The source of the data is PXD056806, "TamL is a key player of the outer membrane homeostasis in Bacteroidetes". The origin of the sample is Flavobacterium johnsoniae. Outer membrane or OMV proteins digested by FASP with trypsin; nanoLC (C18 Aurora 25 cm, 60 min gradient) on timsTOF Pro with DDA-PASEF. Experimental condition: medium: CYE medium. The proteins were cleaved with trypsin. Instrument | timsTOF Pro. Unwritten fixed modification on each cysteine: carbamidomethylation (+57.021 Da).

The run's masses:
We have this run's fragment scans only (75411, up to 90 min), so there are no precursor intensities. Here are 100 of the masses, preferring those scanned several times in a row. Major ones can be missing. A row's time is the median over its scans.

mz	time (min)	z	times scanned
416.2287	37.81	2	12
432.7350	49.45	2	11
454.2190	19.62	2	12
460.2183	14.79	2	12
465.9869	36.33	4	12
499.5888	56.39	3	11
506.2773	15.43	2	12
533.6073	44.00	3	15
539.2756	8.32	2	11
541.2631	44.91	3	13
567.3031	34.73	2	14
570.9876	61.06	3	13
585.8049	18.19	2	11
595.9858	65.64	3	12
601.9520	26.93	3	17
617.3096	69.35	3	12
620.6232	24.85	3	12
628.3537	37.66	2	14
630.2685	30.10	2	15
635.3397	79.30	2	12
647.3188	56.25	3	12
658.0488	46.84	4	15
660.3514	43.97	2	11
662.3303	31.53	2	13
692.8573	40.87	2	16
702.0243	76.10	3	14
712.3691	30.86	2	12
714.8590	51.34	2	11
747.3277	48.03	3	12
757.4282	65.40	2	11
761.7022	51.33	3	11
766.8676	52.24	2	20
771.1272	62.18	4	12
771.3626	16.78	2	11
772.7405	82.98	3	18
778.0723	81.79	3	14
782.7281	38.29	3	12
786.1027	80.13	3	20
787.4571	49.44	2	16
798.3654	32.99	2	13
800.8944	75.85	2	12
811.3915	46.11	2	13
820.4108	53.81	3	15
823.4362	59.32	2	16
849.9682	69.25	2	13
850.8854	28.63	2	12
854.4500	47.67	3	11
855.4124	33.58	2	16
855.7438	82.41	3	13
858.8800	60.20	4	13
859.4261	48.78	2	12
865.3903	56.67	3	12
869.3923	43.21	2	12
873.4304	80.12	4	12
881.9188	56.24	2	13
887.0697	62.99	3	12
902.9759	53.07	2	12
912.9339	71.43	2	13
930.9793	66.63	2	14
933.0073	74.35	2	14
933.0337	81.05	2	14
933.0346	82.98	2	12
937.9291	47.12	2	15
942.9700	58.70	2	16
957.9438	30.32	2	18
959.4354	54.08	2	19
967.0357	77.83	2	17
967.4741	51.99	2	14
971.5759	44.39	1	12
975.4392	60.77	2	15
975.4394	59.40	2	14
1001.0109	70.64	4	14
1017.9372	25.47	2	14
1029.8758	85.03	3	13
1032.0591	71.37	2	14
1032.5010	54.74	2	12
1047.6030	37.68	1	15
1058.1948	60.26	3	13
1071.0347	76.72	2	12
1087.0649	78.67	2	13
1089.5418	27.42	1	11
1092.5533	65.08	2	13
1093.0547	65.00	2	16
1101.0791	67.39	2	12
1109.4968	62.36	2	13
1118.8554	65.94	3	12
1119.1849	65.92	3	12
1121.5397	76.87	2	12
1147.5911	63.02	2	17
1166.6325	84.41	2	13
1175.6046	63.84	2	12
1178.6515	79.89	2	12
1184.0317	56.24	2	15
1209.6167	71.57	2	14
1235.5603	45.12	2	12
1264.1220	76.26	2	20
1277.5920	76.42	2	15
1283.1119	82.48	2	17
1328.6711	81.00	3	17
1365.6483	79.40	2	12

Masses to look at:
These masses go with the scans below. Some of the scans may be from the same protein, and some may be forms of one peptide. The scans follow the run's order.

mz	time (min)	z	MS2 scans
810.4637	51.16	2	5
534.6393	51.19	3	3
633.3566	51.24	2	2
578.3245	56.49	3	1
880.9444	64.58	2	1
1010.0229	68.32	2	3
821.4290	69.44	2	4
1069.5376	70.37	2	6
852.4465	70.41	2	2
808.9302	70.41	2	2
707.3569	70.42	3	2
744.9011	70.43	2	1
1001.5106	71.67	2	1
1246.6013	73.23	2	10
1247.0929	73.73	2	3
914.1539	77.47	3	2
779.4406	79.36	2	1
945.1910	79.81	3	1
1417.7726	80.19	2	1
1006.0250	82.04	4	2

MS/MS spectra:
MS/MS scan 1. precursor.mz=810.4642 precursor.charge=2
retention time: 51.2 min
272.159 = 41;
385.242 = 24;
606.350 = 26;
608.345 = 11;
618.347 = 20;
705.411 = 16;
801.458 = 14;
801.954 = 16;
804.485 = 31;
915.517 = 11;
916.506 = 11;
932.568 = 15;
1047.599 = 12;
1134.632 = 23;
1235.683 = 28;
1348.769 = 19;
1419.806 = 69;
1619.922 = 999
Putative peptide: SIALTSDKVVTLSGTK, probability 0.99
Source protein: LVIVD repeat protein (Fjoh_2960, A5FFN4)
Peak assignments: b3 272.159, b4 385.242, y6 606.350, y12^2+ 618.347, y7 705.411, p-18^2+ 801.458, p-17^2+ 801.954, y8 804.485, b9 915.517, y9 932.568, y10 1047.599, y11 1134.632, y12 1235.683, y13 1348.769, y14 1419.806, p 1619.922

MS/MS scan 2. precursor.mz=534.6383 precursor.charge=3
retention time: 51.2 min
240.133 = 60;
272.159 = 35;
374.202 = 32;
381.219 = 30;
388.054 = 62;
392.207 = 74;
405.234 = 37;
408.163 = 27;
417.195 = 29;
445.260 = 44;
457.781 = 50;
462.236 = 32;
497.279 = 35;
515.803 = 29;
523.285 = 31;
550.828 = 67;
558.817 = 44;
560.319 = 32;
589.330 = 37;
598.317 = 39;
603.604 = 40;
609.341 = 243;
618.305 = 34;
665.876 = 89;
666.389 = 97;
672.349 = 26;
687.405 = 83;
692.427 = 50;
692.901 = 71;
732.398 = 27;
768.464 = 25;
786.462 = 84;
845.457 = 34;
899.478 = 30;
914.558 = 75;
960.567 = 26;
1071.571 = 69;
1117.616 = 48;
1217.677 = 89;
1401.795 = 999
Compared with scan 1, the neutral mass is about 18.02 Da lighter. Recurring here: that scan's b3. Moved by the same mass, divided by the ion's charge: that scan's y7 to 687.405, y8 to 786.462, y9 to 914.558, y12 to 1217.677, y12^2+ to 609.341.
Putative peptide: SIALTSDKVVT[Dehydrated]LSGTK, probability 0.65; alternatively SIALTSDKVVTLSGT[Dehydrated]K, probability 0.10; alternatively SIALTSDKVVTLS[Dehydrated]GTK, probability 0.10
Localization is not certain.
Source protein: LVIVD repeat protein (Fjoh_2960, A5FFN4)
Peak assignments (best match): b3 272.159, y4-18 374.202, y4 392.207, internal-LTSD 417.195, y9^2+ 457.781, y11^2+ 558.817, y12^2+ 609.341, y13^2+ 665.876, y7 687.405, y14-17^2+ 692.901, y8-18 768.464, y8 786.462, y9 914.558, y12 1217.677, y14 1401.795

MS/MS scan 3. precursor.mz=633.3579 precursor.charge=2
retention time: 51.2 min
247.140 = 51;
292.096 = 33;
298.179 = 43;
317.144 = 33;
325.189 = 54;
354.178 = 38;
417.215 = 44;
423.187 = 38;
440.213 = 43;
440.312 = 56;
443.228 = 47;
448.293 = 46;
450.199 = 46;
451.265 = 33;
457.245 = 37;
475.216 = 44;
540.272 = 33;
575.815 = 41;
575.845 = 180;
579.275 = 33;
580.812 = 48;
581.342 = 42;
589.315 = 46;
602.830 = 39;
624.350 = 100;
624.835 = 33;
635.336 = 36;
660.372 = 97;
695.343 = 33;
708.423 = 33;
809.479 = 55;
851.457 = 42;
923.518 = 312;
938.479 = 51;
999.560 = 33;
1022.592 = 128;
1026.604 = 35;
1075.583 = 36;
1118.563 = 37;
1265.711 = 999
Putative peptide: DKVNTSFITLK, probability 0.99
Source protein: histidine kinase (SAMN05444388_10556, A0A1M5NLP8)
Peak assignments: b3-18 325.189, b4-17 440.213, internal-NTSF 450.199, b4 457.245, b5-18 540.272, y10^2+ 575.845, p-18^2+ 624.350, p-17^2+ 624.835, y6 708.423, y7 809.479, y8 923.518, y9 1022.592, p 1265.711

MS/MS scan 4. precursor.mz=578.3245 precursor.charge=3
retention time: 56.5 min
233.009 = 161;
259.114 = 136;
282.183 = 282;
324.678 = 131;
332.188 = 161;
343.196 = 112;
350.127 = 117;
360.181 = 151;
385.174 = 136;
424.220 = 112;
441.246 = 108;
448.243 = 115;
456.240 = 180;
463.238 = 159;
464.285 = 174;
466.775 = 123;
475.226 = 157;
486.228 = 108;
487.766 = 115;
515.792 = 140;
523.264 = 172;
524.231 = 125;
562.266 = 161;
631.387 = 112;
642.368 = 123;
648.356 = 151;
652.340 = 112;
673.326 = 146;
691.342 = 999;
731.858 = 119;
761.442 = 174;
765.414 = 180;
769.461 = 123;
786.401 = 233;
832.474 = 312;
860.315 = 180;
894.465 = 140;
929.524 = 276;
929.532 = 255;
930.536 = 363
Putative peptide: YSKPNTIPAISIDSVK, probability 0.90
Source protein: histidine kinase (SAMN05444388_10556, A0A1M5NLP8)
Peak assignments: internal-IPA 282.183, y6^2+ 324.678, internal-KPNT 441.246, y4 448.243, y6 648.356, b6-18 673.326, b6 691.342, y7 761.442, y8 832.474, y9 929.532

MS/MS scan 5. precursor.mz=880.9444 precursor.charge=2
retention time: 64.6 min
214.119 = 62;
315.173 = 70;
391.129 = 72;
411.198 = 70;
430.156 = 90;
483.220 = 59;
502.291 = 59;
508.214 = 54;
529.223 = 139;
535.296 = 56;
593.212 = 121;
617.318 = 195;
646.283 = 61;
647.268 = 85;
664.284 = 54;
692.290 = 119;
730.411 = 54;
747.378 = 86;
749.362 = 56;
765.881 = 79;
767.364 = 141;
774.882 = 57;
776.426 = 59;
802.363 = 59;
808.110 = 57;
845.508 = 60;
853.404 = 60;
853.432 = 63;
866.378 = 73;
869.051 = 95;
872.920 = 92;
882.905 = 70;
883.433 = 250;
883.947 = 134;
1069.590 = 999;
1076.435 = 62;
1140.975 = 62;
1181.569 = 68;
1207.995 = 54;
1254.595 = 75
Putative peptide: VNAEDYPEILDQNIK, probability 0.90
Source protein: histidine kinase (SAMN05444388_10556, A0A1M5NLP8)
Peak assignments: b2 214.119, internal-NAED 430.156, y4 502.291, b5 529.223, y9^2+ 535.296, y5 617.318, b6 692.290, y6 730.411, y13-17^2+ 765.881, y9 1069.590

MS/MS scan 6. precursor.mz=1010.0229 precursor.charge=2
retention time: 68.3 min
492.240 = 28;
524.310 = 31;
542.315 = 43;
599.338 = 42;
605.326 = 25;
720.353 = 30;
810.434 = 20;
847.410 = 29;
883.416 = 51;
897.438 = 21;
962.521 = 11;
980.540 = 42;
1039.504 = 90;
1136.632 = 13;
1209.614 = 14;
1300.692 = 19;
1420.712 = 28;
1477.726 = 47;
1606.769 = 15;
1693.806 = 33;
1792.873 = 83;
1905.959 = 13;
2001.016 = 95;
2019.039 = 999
Putative peptide: LLVSEGPNGLGVYDINSGSK, probability 0.99
Source protein: LVIVD repeat protein (Fjoh_2960, A5FFN4)
Peak assignments: y5 492.240, b5-18 524.310, b5 542.315, b6 599.338, y6 605.326, y7 720.353, b8 810.434, y17^2+ 847.410, y8 883.416, b10-18 962.521, b10 980.540, y10 1039.504, b12 1136.632, y12 1209.614, y14 1420.712, y15 1477.726, y16 1606.769, y17 1693.806, y18 1792.873, y19 1905.959, p 2019.039

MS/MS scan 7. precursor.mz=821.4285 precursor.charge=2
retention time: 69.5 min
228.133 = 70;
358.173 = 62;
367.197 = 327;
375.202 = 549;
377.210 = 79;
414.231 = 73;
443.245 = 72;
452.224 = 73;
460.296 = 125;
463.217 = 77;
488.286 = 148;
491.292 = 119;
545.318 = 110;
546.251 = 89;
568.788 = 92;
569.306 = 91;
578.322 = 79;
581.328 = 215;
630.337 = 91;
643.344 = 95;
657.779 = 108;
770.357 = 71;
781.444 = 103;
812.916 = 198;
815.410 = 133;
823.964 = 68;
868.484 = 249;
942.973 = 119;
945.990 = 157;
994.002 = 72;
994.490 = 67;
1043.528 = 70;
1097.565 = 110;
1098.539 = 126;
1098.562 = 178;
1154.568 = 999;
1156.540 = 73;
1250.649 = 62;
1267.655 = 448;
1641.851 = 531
Putative peptide: INFIGNDSSITIYGK, probability 0.99
Source protein: LVIVD repeat protein (Fjoh_2960, A5FFN4)
Peak assignments: b2 228.133, b3-17 358.173, y3 367.197, b3 375.202, b4 488.286, y11-18^2+ 568.788, y5 581.328, y7 781.444, p-17^2+ 812.916, y8 868.484, y11 1154.568, y12 1267.655, p 1641.851

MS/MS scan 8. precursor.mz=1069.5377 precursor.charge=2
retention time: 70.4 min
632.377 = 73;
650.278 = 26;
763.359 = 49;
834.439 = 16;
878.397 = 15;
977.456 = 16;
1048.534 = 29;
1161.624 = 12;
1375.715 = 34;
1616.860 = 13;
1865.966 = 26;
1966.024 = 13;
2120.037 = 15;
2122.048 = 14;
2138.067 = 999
Putative peptide: GDVYSGAIDVIDVSDPYKPK, probability 0.90
Source protein: LVIVD repeat protein (Fjoh_2960, A5FFN4)
Peak assignments: y5 632.377, b7 650.278, b8 763.359, y7 834.439, b9 878.397, b10 977.456, y9 1048.534, y10 1161.624, y12 1375.715, y15 1616.860, y18 1966.024, p 2138.067

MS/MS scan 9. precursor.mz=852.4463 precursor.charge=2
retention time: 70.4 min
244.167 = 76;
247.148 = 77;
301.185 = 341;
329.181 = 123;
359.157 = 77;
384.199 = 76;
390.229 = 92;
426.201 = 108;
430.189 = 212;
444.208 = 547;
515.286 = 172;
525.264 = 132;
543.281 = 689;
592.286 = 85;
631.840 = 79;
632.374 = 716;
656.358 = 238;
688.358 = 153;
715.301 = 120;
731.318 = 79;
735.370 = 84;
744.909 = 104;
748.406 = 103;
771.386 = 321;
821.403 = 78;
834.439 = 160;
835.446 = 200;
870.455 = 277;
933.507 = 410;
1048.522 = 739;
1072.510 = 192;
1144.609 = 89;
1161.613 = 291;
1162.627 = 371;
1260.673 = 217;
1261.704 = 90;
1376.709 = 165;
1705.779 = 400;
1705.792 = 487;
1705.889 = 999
Relative to scan 8, this peptide measures about 434.18 Da lighter. The peaks in common include scan 8's y5, y7, y9 and y10. Moved by the same mass: that scan's b8 to 329.181 (b4 here), b9 to 444.208 (b5 here), b10 to 543.281 (b6 here).
Putative peptide: SGAIDVIDVSDPYKPK, probability 0.99
Source protein: LVIVD repeat protein (Fjoh_2960, A5FFN4)
Peak assignments: y2 244.167, a4 301.185, b4 329.181, b5-18 426.201, b5 444.208, b6-18 525.264, b6 543.281, y5 632.374, b7 656.358, y12^2+ 688.358, y13^2+ 744.909, b8 771.386, y7 834.439, b9 870.455, y8 933.507, y9 1048.522, b11 1072.510, y10 1161.613, y11 1260.673

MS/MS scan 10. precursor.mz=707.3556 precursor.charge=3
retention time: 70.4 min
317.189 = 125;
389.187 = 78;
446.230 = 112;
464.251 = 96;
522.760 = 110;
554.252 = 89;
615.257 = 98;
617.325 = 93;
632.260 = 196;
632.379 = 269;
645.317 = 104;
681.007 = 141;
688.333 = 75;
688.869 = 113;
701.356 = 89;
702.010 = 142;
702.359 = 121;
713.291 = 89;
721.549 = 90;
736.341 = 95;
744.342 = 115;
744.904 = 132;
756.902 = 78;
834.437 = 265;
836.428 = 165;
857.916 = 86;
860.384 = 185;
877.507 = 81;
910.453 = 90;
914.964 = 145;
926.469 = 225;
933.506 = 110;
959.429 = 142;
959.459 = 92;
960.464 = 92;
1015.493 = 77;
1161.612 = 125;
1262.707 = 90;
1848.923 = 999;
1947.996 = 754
Putative peptide: GDVYS[Dehydrated]GAIDVIDVSDPYKPK, probability 0.20; alternatively GD[Dehydrated]VYSGAIDVIDVSDPYKPK, probability 0.15
Localization is not certain.
Source protein: LVIVD repeat protein (Fjoh_2960, A5FFN4), if the peptide is right
Peak assignments (best match): b7 632.260, y5 632.379, p-18^3+ 701.356, y13^2+ 744.904, y7 834.437, b9 860.384, y8 933.506, b10 959.459, b10 13C 960.464, y10 1161.612, y17 1848.923, y18 1947.996

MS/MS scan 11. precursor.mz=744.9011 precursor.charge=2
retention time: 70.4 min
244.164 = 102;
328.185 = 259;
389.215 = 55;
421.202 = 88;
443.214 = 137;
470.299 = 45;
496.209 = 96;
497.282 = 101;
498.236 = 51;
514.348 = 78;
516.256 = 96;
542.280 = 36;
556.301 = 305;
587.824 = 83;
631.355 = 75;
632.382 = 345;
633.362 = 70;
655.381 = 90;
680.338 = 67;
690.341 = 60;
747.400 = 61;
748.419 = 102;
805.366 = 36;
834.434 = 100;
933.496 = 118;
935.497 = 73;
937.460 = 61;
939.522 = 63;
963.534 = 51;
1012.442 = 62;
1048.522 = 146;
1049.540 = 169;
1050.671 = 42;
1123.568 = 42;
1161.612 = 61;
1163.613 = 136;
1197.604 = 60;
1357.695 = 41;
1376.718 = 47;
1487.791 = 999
Against scan 9, the neutral mass is about 215.09 Da lighter. Shared peaks include scan 9's y2, y5, y7, y8, y9 and y10. Shifted by that mass: scan 9's b6 to 328.185 (b3 here), b8 to 556.301 (b5 here).
Putative peptide: IDVIDVSDPYKPK, probability 0.99
Source protein: LVIVD repeat protein (Fjoh_2960, A5FFN4)
Peak assignments: y2 244.164, b3 328.185, internal-PYK 389.215, internal-DVID 443.214, y9-17^2+ 516.256, b5 556.301, y5 632.382, y6 747.400, y7 834.434, y8 933.496, y9 1048.522, y10 1161.612, y12-18 1357.695

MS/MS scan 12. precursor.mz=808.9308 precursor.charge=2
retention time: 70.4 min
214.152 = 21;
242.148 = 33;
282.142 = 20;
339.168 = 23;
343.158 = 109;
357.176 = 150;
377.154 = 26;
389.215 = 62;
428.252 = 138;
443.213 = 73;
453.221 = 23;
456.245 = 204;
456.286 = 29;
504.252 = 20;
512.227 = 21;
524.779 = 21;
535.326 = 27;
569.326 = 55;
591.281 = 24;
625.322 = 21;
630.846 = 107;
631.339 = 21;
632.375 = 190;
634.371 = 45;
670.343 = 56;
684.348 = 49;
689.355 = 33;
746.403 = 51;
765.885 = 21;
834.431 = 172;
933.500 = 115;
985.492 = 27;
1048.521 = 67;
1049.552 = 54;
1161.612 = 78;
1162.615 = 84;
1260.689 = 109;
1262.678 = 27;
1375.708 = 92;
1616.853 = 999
Compared with scan 9, this peptide measures about 87.03 Da lighter. Recurring here: scan 9's y5, y7, y8, y9, y10 and y11. Shifted by that mass: that scan's b4 to 242.148 (b3 here), b5 to 357.176 (b4 here), b6 to 456.245 (b5 here), b7 to 569.326 (b6 here), b8 to 684.348 (b7 here).
Putative peptide: GAIDVIDVSDPYKPK, probability 0.99
Source protein: LVIVD repeat protein (Fjoh_2960, A5FFN4)
Peak assignments: a3 214.152, b3 242.148, b4-18 339.168, b4 357.176, internal-PYK 389.215, a5 428.252, internal-DVID 443.213, b5 456.245, y9^2+ 524.779, y4 535.326, b6 569.326, y11^2+ 630.846, y5 632.375, b7 684.348, y7 834.431, y8 933.500, b10 985.492, y9 1048.521, y10 1161.612, y10 13C 1162.615, y11 1260.689, y12 1375.708, p 1616.853

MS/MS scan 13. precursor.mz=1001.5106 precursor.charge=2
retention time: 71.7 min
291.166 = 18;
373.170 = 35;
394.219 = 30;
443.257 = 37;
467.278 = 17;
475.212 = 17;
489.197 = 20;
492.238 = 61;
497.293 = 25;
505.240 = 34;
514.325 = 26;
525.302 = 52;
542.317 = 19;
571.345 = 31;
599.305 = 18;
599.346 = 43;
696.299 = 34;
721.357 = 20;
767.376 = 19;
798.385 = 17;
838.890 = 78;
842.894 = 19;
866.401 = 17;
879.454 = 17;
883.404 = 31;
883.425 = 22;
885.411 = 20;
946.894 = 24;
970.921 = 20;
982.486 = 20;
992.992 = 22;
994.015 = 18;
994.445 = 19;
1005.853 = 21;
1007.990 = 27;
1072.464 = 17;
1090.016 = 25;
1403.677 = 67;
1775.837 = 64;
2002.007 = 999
Putative peptide: LLVSEGPN[Ammonia-loss]GLGVYDINSGSK, probability 0.35
Source protein: LVIVD repeat protein (Fjoh_2960, A5FFN4), if the peptide is right
Peak assignments: y3 291.166, internal-VSEG 373.170, y5-17 475.212, y5 492.238, a5 514.325, b5 542.317, a6 571.345, b6 599.346, y17^2+ 838.890, y8 883.425, y9 982.486, p-17^2+ 992.992, y14 1403.677, y18 1775.837, p 2002.007

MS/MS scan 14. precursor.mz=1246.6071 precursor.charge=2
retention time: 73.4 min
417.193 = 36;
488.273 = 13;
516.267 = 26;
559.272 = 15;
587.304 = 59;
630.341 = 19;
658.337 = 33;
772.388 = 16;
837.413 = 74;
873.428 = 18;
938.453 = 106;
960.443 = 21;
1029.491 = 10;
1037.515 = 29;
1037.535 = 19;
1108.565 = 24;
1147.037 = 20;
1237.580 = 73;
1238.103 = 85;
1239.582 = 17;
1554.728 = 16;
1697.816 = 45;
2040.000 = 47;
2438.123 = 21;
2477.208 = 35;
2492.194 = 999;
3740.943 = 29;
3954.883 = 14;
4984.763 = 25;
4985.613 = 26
Putative peptide: VTTDVAANTSNYFAVTGDNGSLFK, probability 0.90
Source protein: LVIVD repeat protein (Fjoh_2960, A5FFN4)
Peak assignments: b4 417.193, a5 488.273, b5 516.267, b6 587.304, b7 658.337, b8 772.388, y8 837.413, b9 873.428, y9 938.453, y20-18^2+ 1029.491, y10 1037.535, y11 1108.565, b12 1237.580, p-17^2+ 1238.103, b15 1554.728, p 2492.194

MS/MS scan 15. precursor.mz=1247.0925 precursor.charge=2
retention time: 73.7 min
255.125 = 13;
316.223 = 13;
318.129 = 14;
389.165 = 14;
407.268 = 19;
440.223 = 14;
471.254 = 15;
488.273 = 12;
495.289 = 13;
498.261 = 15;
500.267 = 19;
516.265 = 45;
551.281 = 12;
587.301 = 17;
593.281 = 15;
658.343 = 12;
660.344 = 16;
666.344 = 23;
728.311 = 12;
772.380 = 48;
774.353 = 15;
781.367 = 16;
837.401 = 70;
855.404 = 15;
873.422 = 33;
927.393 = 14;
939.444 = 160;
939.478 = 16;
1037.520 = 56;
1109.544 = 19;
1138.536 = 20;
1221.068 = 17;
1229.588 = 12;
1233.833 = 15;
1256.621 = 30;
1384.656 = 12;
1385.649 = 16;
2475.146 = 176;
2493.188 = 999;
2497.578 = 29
Relative to scan 14, the neutral mass is about 0.97 Da heavier. Recurring here: that scan's b5, b6, b7, b8 and b9. Moved by the same mass: scan 14's y9 to 939.444, y11 to 1109.544.
Putative peptide: VTTDVAANTSNYFAVTGDN[Deamidated]GSLFK, probability 0.80
Source protein: LVIVD repeat protein (Fjoh_2960, A5FFN4), if the peptide is right
Peak assignments: internal-TTD 318.129, y3 407.268, a5 488.273, b5-18 498.261, b5 516.265, b6 587.301, b7 658.343, y6 666.344, b8 772.380, y7 781.367, b9-18 855.404, b9 873.422, y9 939.444, y11 1109.544, y22-17^2+ 1138.536, y12 1256.621, b13 1384.656, b13 13C 1385.649

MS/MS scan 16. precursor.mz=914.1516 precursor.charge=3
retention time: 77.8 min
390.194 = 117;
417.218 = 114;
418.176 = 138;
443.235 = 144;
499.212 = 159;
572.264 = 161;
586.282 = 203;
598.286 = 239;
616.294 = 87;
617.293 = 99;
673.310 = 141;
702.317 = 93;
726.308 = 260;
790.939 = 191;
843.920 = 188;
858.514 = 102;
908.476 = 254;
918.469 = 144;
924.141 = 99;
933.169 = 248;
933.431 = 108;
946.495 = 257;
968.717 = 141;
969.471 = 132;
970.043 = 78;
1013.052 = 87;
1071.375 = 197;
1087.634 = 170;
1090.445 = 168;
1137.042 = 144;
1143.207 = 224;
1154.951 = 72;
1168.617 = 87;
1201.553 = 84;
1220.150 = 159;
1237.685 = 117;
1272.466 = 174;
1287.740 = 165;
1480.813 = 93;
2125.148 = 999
Putative peptide: TAENTVTSFPLVQIAEIKPPVDAN[Deamidated]GK, probability 0.55
Source protein: LVIVD repeat protein (Fjoh_2960, A5FFN4), if the peptide is right
Peak assignments: y4 390.194, b5-18 499.212, y6-18 586.282, b6-18 598.286, b6 616.294, p-17^3+ 908.476, b9-18 933.431, y11 1168.617, y23^2+ 1220.150, y14 1480.813, y20 2125.148

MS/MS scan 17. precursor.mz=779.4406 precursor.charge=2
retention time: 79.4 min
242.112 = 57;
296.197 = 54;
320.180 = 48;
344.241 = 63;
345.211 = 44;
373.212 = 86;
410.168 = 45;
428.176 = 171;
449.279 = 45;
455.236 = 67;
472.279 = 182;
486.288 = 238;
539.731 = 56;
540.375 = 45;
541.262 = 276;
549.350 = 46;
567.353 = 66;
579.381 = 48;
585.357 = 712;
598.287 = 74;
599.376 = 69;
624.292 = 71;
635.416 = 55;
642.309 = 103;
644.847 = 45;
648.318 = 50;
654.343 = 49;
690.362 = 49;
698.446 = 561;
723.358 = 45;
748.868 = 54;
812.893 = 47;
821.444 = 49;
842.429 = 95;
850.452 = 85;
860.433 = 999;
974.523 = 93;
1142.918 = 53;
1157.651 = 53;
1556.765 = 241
Putative peptide: LVTSALIPNTDITSL, probability 0.90
Source protein: LVIVD repeat protein (Fjoh_2960, A5FFN4)
Peak assignments: b3-18 296.197, y3 320.180, internal-PNTD 428.176, b5 472.279, internal-PNTDI 541.262, b6-18 567.353, b6 585.357, internal-PNTDIT 642.309, b7 698.446, y8-18 842.429, y8 860.433, y11 1157.651

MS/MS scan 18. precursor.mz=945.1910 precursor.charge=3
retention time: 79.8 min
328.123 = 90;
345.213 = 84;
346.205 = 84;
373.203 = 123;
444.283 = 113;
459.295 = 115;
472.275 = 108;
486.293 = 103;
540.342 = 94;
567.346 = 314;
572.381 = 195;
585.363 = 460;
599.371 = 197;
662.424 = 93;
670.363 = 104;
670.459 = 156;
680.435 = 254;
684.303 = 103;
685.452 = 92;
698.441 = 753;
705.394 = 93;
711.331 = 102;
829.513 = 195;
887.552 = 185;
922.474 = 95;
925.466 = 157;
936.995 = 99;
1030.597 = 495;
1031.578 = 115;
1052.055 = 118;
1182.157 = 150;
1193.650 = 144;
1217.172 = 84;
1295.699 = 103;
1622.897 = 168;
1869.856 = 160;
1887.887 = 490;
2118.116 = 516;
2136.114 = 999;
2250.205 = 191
Compared with scan 17, this peptide measures about 1275.68 Da heavier. The peaks in common include scan 17's b5, b6 and b7. Shifted by that mass: that scan's y8 to 2136.114 (y21 here).
Putative peptide: LVTSALIPNTDITSLTYSNGSLIIGAAK, probability 0.90
Source protein: LVIVD repeat protein (Fjoh_2960, A5FFN4)
Peak assignments: y4 346.205, a5 444.283, y5 459.295, b5 472.275, b6-18 567.346, y6 572.381, b6 585.363, b7-18 680.435, y7 685.452, b7 698.441, y9 829.513, y11 1030.597, y12 1193.650, y24^2+ 1217.172, b16-18 1622.897, y21-18 2118.116, y21 2136.114

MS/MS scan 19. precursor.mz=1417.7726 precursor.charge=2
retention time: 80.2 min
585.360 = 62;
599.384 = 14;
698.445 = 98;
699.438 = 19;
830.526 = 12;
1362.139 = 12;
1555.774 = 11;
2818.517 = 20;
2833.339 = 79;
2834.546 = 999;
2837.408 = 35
Putative peptide: LVTSALIPNTDITSLTYSN[Deamidated]GSLIIGAAK, probability 0.35; alternatively LVTSALIPN[Deamidated]TDITSLTYSNGSLIIGAAK, probability 0.05
Localization is not certain.
Source protein: LVIVD repeat protein (Fjoh_2960, A5FFN4), if the peptide is right
Peak assignments (best match): b6 585.360, b7 698.445, p 2834.546

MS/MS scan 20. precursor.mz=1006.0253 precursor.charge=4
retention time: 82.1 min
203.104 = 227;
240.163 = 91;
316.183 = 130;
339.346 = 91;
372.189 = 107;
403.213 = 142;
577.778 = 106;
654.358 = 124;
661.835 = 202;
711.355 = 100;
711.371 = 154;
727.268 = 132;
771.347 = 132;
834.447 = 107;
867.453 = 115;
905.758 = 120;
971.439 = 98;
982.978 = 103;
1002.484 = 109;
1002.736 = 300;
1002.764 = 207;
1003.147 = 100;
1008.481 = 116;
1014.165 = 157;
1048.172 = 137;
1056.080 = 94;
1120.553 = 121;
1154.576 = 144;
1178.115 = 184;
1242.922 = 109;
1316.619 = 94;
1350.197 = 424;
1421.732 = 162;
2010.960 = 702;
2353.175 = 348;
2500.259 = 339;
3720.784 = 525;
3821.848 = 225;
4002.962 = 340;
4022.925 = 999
Putative peptide: DVDKDPLLGSNPAVVFNMPLSSGLLTDKLTTNYLESR via the M+1 peak, probability 0.50
Source protein: LVIVD repeat protein (Fjoh_2960, A5FFN4), if the peptide is right
Peak assignments: b11^2+ 577.778, b13^2+ 661.835, b14^2+ 711.371, b16^2+ 834.447, b11 1154.576, b14 1421.732, y21 2353.175, y22 2500.259

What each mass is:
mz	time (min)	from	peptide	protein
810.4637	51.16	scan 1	SIALTSDKVVTLSGTK	LVIVD repeat protein (A5FFN4)
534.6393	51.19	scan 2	SIALTSDKVVT[Dehydrated]LSGTK (site uncertain)	LVIVD repeat protein (A5FFN4)
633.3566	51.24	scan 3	DKVNTSFITLK	histidine kinase (A0A1M5NLP8)
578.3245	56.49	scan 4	YSKPNTIPAISIDSVK	histidine kinase (A0A1M5NLP8)
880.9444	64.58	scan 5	VNAEDYPEILDQNIK	histidine kinase (A0A1M5NLP8)
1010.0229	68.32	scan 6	LLVSEGPNGLGVYDINSGSK	LVIVD repeat protein (A5FFN4)
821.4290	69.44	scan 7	INFIGNDSSITIYGK	LVIVD repeat protein (A5FFN4)
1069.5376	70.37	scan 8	GDVYSGAIDVIDVSDPYKPK	LVIVD repeat protein (A5FFN4)
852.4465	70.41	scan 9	SGAIDVIDVSDPYKPK	LVIVD repeat protein (A5FFN4)
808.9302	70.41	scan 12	GAIDVIDVSDPYKPK	LVIVD repeat protein (A5FFN4)
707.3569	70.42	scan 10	GDVYS[Dehydrated]GAIDVIDVSDPYKPK (only a guess)	LVIVD repeat protein (A5FFN4), if the peptide is right
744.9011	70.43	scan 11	IDVIDVSDPYKPK	LVIVD repeat protein (A5FFN4)
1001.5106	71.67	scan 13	LLVSEGPN[Ammonia-loss]GLGVYDINSGSK (only a guess)	LVIVD repeat protein (A5FFN4), if the peptide is right
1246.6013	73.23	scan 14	VTTDVAANTSNYFAVTGDNGSLFK	LVIVD repeat protein (A5FFN4)
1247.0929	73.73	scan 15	VTTDVAANTSNYFAVTGDN[Deamidated]GSLFK (uncertain)	LVIVD repeat protein (A5FFN4), if the peptide is right
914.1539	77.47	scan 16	TAENTVTSFPLVQIAEIKPPVDAN[Deamidated]GK (uncertain)	LVIVD repeat protein (A5FFN4), if the peptide is right
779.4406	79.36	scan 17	LVTSALIPNTDITSL	LVIVD repeat protein (A5FFN4)
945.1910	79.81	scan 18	LVTSALIPNTDITSLTYSNGSLIIGAAK	LVIVD repeat protein (A5FFN4)
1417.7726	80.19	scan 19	LVTSALIPNTDITSLTYSN[Deamidated]GSLIIGAAK (only a guess)	LVIVD repeat protein (A5FFN4), if the peptide is right
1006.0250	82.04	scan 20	DVDKDPLLGSNPAVVFNMPLSSGLLTDKLTTNYLESR via the M+1 peak (only a guess)	LVIVD repeat protein (A5FFN4), if the peptide is right

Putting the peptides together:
- Scans 1, 2, 6, 7, 8, 9, 11, 12, 14, 17 and 18: 10 peptides of LVIVD repeat protein (Fjoh_2960, A5FFN4). These scans cover residues 113-160, 198-221, 240-255, 291-310 and 505-519 of its 540 residues. Scans 10, 13, 15, 16, 19 and 20 may belong here too.
- Scans 3, 4 and 5: 3 peptides of histidine kinase (SAMN05444388_10556, A0A1M5NLP8). These scans cover residues 89-99 and 490-520 of its 594 residues.